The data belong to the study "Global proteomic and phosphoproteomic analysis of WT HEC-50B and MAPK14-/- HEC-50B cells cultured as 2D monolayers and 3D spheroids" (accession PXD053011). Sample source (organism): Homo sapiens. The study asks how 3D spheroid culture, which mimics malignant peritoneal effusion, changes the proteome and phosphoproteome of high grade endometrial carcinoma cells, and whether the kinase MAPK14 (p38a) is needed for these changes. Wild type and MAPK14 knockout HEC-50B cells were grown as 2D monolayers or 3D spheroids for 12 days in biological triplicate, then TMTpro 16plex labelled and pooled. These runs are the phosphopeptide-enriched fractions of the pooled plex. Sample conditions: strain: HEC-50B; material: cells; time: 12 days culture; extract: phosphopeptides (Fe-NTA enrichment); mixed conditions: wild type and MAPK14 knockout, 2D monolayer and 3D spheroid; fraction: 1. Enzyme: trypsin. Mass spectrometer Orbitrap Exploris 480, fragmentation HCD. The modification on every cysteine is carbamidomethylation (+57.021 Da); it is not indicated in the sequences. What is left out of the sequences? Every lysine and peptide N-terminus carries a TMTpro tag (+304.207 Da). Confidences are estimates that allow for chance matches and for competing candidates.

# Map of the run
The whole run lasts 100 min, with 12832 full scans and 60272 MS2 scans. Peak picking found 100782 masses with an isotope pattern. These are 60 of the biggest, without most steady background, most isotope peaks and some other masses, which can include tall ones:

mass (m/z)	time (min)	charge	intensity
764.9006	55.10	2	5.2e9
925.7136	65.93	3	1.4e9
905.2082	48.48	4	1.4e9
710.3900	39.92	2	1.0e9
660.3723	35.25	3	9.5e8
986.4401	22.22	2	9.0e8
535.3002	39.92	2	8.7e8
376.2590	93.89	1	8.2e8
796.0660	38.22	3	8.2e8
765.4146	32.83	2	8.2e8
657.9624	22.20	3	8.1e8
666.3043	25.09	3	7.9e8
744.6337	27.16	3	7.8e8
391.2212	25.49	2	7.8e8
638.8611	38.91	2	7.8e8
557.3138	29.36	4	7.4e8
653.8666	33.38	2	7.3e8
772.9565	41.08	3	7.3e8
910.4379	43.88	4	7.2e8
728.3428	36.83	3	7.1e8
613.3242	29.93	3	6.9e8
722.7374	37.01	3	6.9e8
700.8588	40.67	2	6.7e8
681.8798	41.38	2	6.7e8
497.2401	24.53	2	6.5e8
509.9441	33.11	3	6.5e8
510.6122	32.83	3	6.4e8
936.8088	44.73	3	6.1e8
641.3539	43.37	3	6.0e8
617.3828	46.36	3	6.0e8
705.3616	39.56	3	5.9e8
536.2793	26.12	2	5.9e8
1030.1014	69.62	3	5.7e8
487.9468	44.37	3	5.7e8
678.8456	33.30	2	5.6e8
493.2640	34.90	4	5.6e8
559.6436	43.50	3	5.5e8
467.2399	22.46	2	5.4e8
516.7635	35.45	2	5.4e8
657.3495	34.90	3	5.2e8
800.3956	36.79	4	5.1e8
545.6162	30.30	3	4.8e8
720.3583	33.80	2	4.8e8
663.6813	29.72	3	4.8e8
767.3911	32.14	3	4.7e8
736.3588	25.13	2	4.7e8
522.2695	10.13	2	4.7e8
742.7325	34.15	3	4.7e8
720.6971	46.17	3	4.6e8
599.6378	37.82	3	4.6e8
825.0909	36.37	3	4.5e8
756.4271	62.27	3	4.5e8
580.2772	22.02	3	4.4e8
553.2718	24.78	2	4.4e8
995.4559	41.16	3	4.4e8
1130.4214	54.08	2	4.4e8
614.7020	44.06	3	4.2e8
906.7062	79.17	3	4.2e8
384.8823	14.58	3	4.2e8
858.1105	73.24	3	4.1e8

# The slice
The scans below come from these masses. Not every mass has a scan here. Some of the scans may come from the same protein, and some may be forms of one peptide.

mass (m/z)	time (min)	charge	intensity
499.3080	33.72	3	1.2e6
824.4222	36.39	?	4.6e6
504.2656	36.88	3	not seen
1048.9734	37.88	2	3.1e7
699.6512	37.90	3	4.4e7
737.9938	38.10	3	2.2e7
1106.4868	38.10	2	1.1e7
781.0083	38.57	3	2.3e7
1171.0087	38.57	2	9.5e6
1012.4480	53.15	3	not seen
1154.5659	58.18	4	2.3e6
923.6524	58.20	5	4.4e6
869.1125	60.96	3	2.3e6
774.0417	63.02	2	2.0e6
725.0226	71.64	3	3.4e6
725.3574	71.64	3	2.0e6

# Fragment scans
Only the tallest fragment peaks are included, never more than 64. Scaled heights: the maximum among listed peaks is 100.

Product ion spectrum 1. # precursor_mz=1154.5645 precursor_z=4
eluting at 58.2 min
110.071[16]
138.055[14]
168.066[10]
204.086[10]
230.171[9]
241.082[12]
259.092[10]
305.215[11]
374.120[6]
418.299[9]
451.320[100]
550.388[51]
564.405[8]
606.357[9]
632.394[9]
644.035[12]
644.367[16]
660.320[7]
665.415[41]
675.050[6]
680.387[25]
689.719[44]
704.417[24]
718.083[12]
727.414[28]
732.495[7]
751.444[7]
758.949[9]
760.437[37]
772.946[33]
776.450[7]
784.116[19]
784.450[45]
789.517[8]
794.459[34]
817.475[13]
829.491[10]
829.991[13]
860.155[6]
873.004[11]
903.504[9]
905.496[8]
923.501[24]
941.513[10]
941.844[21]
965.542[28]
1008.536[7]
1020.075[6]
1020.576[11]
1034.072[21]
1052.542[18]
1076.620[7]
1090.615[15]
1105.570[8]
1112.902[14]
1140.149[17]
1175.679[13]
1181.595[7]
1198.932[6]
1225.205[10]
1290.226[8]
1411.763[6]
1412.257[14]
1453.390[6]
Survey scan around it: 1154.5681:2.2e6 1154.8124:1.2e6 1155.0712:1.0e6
Fragment ions: 451.320 y1; 550.388 y2; 665.415 y3; 794.459 y4; 923.501 y5; 1052.542 y6; 1181.595 y7; 418.299 b1; 606.357 b6^2; 704.417 b8^2; 772.946 b9^2; 829.491 b10^2; 873.004 b11^2; 965.542 b13^2; 644.035 b13^3; 1034.072 b14^2; 689.719 b14^3; 1090.615 b15^2; 727.414 b15^3; 1140.149 b16^2; 760.437 b16^3; 1175.679 b17^2; 784.116 b17^3; 1225.205 b18^2; 860.155 b19^3; 1411.763 b21^2; 941.513 b21^3; 776.450 y4-18; 905.496 y5-18; 241.082 int EE-18; 259.092 int EE; 374.120 int EED; 110.071 imm(H); 305.215 tag ion; 644.367 b13^3 iso1; 784.450 b17^3 iso1; 829.991 b10^2 iso1; 941.844 b21^3 iso1; 1412.257 b21^2 iso1
Call: LKCGSGPVHISGQHLVAVEEDAES[+79.9663]EDEEEEDVK selected as M+1
How sure: confident
From: Nucleophosmin (NPM1, P06748)

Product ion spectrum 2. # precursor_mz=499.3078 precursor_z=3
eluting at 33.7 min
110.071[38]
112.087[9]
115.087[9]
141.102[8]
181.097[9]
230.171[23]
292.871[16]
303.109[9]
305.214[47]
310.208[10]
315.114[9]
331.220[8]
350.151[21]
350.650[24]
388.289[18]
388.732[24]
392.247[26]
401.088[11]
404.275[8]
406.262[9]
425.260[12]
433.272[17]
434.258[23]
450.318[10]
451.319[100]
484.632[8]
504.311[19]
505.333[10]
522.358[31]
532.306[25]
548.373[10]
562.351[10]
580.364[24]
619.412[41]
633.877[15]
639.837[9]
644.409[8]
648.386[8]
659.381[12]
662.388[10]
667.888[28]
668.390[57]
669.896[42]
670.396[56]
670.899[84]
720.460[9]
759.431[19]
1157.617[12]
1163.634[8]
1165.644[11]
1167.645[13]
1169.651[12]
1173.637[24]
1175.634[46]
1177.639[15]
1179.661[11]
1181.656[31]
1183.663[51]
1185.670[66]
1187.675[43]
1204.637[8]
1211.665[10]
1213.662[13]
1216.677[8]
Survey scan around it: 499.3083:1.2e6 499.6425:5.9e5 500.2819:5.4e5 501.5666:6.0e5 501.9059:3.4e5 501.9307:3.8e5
Fragment ions: 451.319 y1; 522.358 y2; 619.412 y3; 310.208 y3^2; 720.460 y4; 392.247 b1; 505.333 b2; 331.220 b3^2; 388.732 b4^2; 644.409 b3-17; 759.431 b4-17; 112.087 imm(R-17); 305.214 tag ion
Call: SIRDTPAK
How sure: confident
From: Nucleophosmin (NPM1, P06748)

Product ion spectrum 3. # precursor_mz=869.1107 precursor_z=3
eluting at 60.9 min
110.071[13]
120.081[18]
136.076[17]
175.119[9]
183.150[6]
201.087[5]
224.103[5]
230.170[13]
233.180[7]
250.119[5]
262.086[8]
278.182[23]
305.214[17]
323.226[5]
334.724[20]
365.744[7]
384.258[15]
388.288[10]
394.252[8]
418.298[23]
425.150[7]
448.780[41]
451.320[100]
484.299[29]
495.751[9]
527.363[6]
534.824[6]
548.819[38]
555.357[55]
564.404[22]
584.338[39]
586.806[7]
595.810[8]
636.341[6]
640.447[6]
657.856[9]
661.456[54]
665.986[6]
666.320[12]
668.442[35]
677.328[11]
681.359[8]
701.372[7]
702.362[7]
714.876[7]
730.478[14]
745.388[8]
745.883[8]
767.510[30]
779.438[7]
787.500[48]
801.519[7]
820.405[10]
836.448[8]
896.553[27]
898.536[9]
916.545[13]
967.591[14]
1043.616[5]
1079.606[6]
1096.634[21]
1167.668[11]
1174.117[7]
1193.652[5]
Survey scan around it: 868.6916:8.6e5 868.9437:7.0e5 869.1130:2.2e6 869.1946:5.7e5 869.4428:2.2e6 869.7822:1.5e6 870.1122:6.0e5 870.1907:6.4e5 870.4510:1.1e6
Fragment ions: 451.320 y1; 564.404 y2; 661.456 y3; 418.298 b1; 555.357 b2; 278.182 b2^2; 668.442 b3; 334.724 b3^2; 767.510 b4; 384.258 b4^2; 896.553 b5; 448.780 b5^2; 967.591 b6; 484.299 b6^2; 1096.634 b7; 548.819 b7^2; 1167.668 b8; 584.338 b8^2; 657.856 b9^2; 714.876 b10^2; 730.478 y4-98; 365.744 y4-98^2; 787.500 y5-98; 394.252 y5-98^2; 916.545 y6-98; 1079.606 y7-98; 1193.652 y8-98; 527.363 a2; 640.447 a3; 836.448 parent-98^3; 201.087 int EA; 262.086 int M[+15.9949]N; 425.150 int M[+15.9949]NY; 110.071 imm(H); 136.076 imm(Y); 305.214 tag ion
Call: LHIVEAEAM[+15.9949]NYEGS[+79.9663]PIK
How sure: confident
From: Nucleophosmin (NPM1, P06748)

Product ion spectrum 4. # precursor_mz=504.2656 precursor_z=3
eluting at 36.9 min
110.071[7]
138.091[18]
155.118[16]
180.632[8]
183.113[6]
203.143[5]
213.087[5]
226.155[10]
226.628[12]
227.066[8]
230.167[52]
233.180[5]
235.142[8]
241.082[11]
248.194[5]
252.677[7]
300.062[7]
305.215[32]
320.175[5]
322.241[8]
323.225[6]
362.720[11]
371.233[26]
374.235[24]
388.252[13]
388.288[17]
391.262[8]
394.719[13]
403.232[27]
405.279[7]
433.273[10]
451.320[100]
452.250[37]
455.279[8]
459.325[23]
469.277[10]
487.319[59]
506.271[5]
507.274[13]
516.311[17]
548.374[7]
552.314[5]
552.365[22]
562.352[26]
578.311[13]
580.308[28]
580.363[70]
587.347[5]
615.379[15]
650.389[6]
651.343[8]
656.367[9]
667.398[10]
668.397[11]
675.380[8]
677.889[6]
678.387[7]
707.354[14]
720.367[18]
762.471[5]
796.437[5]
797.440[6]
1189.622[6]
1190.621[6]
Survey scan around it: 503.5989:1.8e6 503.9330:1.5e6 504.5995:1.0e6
Fragment ions: 451.320 y1; 580.363 y2; 452.250 b1; 580.308 b2; 651.343 b3; 562.352 y2-18; 762.471 y4-98; 516.311 b2-64; 587.347 b3-64; 720.367 b4-98; 552.314 a2; 305.215 tag ion
Call: M[+15.9949]QAS[+79.9663]IEK
How sure: confident
From: Nucleophosmin (NPM1, P06748)

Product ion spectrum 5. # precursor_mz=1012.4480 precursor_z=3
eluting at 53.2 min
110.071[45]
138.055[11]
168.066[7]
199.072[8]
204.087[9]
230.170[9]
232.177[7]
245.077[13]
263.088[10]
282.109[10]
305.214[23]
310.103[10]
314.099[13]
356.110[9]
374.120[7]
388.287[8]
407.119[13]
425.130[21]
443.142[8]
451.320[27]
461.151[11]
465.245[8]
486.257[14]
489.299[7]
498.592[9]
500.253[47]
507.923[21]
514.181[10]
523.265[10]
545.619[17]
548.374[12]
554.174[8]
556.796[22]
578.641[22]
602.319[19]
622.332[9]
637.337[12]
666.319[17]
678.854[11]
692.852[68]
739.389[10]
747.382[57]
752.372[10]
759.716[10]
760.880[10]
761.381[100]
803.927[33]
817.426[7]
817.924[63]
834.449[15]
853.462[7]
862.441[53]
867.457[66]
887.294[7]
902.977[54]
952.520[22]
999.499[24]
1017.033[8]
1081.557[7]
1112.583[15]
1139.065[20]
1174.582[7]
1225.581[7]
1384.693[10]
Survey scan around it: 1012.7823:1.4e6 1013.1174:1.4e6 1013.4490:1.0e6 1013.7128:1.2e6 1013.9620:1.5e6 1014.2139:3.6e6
Fragment ions: 263.088 y2; 465.245 b1; 666.319 b4; 862.441 b6; 999.499 b7; 500.253 b7^2; 1112.583 b8; 556.796 b8^2; 1384.693 b11; 692.852 b11^2; 761.381 b12^2; 817.924 b13^2; 867.457 b14^2; 902.977 b15^2; 1017.033 b17^2; 1081.557 b18^2; 1139.065 b19^2; 1174.582 b20^2; 245.077 y2-18; 374.120 y3-18; 461.151 y4-98; 752.372 b12-18^2; 834.449 a6; 110.071 imm(H); 305.214 tag ion
Call: CGSGPVHISGQHLVAVEEDAES[+79.9663]EDE
How sure: confident
From: Nucleophosmin (NPM1, P06748)

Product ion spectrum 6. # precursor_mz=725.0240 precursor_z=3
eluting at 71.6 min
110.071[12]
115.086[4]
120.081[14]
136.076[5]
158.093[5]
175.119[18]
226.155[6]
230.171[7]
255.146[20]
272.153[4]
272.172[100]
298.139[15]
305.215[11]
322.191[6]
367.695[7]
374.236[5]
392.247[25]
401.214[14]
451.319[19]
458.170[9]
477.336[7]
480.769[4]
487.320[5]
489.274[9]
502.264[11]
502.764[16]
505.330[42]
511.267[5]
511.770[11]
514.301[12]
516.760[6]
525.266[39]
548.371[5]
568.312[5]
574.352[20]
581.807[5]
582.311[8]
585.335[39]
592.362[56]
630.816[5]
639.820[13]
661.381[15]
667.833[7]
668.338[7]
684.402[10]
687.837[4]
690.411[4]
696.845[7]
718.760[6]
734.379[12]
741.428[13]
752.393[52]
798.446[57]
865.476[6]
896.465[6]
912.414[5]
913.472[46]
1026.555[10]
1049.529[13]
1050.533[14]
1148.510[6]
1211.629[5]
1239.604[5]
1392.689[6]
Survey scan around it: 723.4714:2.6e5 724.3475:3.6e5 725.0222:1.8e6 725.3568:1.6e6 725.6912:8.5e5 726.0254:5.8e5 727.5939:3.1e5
Fragment ions: 175.119 y1; 272.172 y2; 401.214 y3; 514.301 y4; 585.335 y5; 684.402 y6; 741.428 y7; 798.446 y8; 913.472 y9; 1026.555 y10; 392.247 b1; 505.330 b2; 592.362 b3; 752.393 b4; 865.476 b5; 158.093 y1-17; 255.146 y2-17; 568.312 y5-17; 487.320 b2-18; 574.352 b3-18; 734.379 b4-18; 1049.529 b7-98; 477.336 a2; 305.215 tag ion; 1050.533 b7-98 iso1
Call: SLSCLS[+79.9663]DLDGGVALEPR
How sure: confident
From: Protein phosphatase 1 regulatory subunit 3D (PPP1R3D, O95685)

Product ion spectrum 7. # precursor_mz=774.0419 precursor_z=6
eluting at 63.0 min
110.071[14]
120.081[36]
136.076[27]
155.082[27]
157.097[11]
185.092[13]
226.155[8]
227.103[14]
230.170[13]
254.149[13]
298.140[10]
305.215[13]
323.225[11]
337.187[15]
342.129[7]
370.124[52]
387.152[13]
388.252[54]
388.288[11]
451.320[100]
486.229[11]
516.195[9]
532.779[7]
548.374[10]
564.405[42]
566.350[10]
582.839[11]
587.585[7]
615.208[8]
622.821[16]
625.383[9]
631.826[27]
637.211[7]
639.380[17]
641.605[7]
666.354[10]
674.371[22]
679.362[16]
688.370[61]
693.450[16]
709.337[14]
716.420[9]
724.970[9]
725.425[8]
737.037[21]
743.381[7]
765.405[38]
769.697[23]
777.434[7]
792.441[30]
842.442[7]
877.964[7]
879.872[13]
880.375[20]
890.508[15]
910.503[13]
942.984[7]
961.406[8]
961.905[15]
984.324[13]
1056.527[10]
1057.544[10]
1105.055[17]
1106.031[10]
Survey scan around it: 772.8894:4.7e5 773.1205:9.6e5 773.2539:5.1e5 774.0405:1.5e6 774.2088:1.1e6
Fragment ions: no assignments
Call: not identified

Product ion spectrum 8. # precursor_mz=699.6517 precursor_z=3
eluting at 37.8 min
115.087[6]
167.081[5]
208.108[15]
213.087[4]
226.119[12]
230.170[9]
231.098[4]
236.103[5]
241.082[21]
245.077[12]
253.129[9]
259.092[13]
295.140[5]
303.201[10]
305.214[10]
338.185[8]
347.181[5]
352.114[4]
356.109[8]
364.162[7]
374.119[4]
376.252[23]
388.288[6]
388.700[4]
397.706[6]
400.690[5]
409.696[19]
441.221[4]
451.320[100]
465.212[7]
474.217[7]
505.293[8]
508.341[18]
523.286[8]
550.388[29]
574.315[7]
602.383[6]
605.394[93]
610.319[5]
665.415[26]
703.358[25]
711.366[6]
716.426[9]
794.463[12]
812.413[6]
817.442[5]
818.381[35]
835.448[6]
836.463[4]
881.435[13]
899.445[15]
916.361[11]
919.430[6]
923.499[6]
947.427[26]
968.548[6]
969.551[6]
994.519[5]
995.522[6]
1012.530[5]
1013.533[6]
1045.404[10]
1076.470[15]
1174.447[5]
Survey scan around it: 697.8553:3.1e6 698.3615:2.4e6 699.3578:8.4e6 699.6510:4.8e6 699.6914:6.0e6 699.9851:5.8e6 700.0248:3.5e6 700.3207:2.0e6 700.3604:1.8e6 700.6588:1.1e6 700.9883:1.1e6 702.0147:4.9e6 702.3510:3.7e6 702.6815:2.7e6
Fragment ions: 451.320 y1; 550.388 y2; 665.415 y3; 794.463 y4; 923.499 y5; 376.252 b1; 505.293 b2; 916.361 b5; 1045.404 b6; 1174.447 b7; 574.315 b3-98; 703.358 b4-98; 818.381 b5-98; 947.427 b6-98; 1076.470 b7-98; 231.098 int EE-28; 241.082 int EE-18; 245.077 int ED; 259.092 int EE; 356.109 int EDE-18; 374.119 int EDE; 305.214 tag ion
Call: AES[+79.9663]EDEEEEDVK
How sure: confident
From: Nucleophosmin (NPM1, P06748)

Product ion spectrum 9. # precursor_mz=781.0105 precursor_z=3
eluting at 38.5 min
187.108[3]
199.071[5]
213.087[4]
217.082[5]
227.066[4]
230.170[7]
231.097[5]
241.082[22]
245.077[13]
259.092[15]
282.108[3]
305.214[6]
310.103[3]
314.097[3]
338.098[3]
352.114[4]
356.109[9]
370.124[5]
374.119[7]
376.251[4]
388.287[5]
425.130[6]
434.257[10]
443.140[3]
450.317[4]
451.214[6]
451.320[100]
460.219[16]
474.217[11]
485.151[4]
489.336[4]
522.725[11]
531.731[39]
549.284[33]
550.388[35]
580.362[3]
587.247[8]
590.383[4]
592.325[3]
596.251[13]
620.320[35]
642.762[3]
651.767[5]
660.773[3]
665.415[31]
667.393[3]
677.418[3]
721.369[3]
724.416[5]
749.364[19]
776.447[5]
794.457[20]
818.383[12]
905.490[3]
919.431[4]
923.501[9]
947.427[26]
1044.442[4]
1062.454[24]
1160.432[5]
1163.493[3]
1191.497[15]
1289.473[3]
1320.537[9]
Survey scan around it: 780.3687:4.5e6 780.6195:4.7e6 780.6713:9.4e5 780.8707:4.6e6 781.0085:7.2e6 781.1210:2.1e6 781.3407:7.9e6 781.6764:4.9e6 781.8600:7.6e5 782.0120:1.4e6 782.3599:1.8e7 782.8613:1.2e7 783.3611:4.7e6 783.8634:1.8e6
Against scan 8, the neutral mass is about 244.08 Da heavier. Recurring here: that scan's y1, y2, y3, y4 and y5. Shifted by that mass: that scan's b1 to 620.320 (b3 here), b2 to 749.364 (b4 here), b5 to 1160.432 (b7 here), b6 to 1289.473 (b8 here).
Fragment ions: 451.320 y1; 550.388 y2; 665.415 y3; 794.457 y4; 923.501 y5; 434.257 b1; 549.284 b2; 620.320 b3; 749.364 b4; 1160.432 b7; 1289.473 b8; 776.447 y4-18; 905.490 y5-18; 818.383 b5-98; 947.427 b6-98; 1062.454 b7-98; 1191.497 b8-98; 1320.537 b9-98; 592.325 a3; 721.369 a4; 217.082 int ED-28; 227.066 int ED-18; 231.097 int EE-28; 241.082 int EE-18; 245.077 int ED; 259.092 int EE; 356.109 int EDE-18; 374.119 int EDE; 305.214 tag ion
Call: EDAES[+79.9663]EDEEEEDVK
How sure: confident
From: Nucleophosmin (NPM1, P06748)

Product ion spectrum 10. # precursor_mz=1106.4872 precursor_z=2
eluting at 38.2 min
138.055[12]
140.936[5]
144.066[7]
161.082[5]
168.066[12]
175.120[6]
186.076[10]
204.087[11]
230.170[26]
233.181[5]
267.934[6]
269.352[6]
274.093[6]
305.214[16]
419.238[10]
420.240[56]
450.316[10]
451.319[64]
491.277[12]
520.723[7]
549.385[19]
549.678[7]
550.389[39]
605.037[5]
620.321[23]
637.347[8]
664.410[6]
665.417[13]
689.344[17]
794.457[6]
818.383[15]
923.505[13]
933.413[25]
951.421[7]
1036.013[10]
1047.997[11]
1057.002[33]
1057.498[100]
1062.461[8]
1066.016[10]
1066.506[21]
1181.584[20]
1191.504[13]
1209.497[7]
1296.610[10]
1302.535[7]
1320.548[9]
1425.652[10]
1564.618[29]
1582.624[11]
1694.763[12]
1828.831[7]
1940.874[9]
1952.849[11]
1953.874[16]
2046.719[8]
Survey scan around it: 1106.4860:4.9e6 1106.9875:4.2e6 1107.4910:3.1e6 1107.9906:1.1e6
Against scan 8, the neutral mass is about 115.03 Da heavier. The peaks in common include scan 8's y1, y2, y3, y4 and y5. Moved by the same mass: that scan's b1 to 491.277 (b2 here), b2 to 620.321 (b3 here).
Fragment ions: 451.319 y1; 550.389 y2; 665.417 y3; 794.457 y4; 923.505 y5; 1181.584 y7; 1296.610 y8; 1425.652 y9; 420.240 b1; 491.277 b2; 620.321 b3; 1694.763 y12-98; 689.344 b4-98; 818.383 b5-98; 933.413 b6-98; 1062.461 b7-98; 1191.504 b8-98; 1320.548 b9-98; 1564.618 b11-98; 1057.498 parent-98^2; 305.214 tag ion
Call: DAES[+79.9663]EDEEEEDVK
How sure: confident
From: Nucleophosmin (NPM1, P06748)

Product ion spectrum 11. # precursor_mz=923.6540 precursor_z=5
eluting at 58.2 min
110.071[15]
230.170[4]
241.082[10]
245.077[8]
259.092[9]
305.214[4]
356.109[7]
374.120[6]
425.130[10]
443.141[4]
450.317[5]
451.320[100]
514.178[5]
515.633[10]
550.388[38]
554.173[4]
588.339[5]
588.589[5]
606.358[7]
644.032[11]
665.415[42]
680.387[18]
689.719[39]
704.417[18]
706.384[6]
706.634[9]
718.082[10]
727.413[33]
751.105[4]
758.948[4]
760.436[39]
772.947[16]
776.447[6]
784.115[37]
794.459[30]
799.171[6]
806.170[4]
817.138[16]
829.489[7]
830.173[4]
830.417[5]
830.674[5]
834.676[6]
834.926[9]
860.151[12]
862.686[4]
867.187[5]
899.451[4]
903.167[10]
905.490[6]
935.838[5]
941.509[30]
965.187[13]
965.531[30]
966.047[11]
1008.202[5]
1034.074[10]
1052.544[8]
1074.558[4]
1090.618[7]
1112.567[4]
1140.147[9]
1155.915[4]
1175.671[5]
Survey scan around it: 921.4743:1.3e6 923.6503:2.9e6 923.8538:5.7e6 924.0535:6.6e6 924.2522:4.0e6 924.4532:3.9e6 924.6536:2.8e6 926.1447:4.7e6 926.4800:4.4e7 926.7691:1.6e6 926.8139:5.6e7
Relative to scan 9, the neutral mass is about 2273.22 Da heavier. The peaks in common include scan 9's y1, y2, y3 and y4.
Fragment ions: 451.320 y1; 550.388 y2; 665.415 y3; 794.459 y4; 1052.544 y6; 606.358 b6^2; 704.417 b8^2; 772.947 b9^2; 515.633 b9^3; 829.489 b10^2; 644.032 b13^3; 1034.074 b14^2; 689.719 b14^3; 1090.618 b15^2; 727.413 b15^3; 1140.147 b16^2; 760.436 b16^3; 1175.671 b17^2; 784.115 b17^3; 817.138 b18^3; 860.151 b19^3; 903.167 b20^3; 941.509 b21^3; 965.187 b22^3; 1008.202 b23^3; 776.447 y4-18; 905.490 y5-18; 241.082 int EE-18; 245.077 int ED; 259.092 int EE; 356.109 int EED-18; 374.120 int EED; 110.071 imm(H); 305.214 tag ion
Call: LKCGSGPVHISGQHLVAVEEDAES[+79.9663]EDEEEEDVK
How sure: confident
From: Nucleophosmin (NPM1, P06748)

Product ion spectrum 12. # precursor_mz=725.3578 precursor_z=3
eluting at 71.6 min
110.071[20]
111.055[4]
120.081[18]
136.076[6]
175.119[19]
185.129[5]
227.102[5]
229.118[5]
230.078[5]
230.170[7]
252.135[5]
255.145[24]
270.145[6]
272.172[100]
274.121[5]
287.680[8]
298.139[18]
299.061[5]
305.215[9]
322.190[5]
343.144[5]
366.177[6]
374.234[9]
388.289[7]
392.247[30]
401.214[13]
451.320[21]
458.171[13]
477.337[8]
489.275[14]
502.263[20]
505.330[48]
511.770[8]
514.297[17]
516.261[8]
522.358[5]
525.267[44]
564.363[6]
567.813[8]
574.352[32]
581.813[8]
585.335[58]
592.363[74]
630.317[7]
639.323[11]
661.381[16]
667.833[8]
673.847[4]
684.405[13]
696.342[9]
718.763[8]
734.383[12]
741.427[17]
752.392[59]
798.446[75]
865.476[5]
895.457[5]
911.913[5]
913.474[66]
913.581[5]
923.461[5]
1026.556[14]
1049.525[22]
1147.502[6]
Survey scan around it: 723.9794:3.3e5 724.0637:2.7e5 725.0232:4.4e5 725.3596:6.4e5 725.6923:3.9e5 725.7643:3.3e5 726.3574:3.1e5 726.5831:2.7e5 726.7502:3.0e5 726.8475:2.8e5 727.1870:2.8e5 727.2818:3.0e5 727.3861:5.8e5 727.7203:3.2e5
Fragment ions: 175.119 y1; 272.172 y2; 401.214 y3; 514.297 y4; 585.335 y5; 684.405 y6; 741.427 y7; 798.446 y8; 913.474 y9; 1026.556 y10; 392.247 b1; 505.330 b2; 592.363 b3; 752.392 b4; 865.476 b5; 1147.502 b7; 255.145 y2-17; 895.457 y9-18; 574.352 b3-18; 734.383 b4-18; 1049.525 b7-98; 477.337 a2; 564.363 a3; 185.129 int AL; 227.102 int EP; 229.118 int DL; 230.078 int DGG; 274.121 int CL; 305.215 tag ion
Call: SLSCLS[+79.9663]DLDGGVALEPR selected as M+1
How sure: confident
From: Protein phosphatase 1 regulatory subunit 3D (PPP1R3D, O95685)

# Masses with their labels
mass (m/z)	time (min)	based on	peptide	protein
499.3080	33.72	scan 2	SIRDTPAK	NPM1
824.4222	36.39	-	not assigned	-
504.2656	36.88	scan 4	M[+15.9949]QAS[+79.9663]IEK	NPM1
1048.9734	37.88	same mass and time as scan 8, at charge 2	AES[+79.9663]EDEEEEDVK	NPM1
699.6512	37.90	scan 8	AES[+79.9663]EDEEEEDVK	NPM1
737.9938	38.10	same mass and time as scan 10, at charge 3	DAES[+79.9663]EDEEEEDVK	NPM1
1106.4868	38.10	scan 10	DAES[+79.9663]EDEEEEDVK	NPM1
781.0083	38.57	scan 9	EDAES[+79.9663]EDEEEEDVK	NPM1
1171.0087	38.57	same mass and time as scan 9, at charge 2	EDAES[+79.9663]EDEEEEDVK	NPM1
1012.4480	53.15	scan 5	CGSGPVHISGQHLVAVEEDAES[+79.9663]EDE	NPM1
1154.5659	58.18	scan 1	LKCGSGPVHISGQHLVAVEEDAES[+79.9663]EDEEEEDVK selected as M+1	NPM1
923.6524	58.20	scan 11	LKCGSGPVHISGQHLVAVEEDAES[+79.9663]EDEEEEDVK	NPM1
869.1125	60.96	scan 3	LHIVEAEAM[+15.9949]NYEGS[+79.9663]PIK	NPM1
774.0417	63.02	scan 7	not assigned	-
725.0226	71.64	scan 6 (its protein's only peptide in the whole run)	SLSCLS[+79.9663]DLDGGVALEPR	PPP1R3D (rests on one peptide)
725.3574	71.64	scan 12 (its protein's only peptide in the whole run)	SLSCLS[+79.9663]DLDGGVALEPR selected as M+1	PPP1R3D (rests on one peptide)

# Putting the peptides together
- Scans 1, 2, 3, 4, 5, 8, 9, 10 and 11: 8 peptides of Nucleophosmin (NPM1, P06748). These scans cover residues 57-73, 102-134, 195-202 and 251-257 of its 294 residues.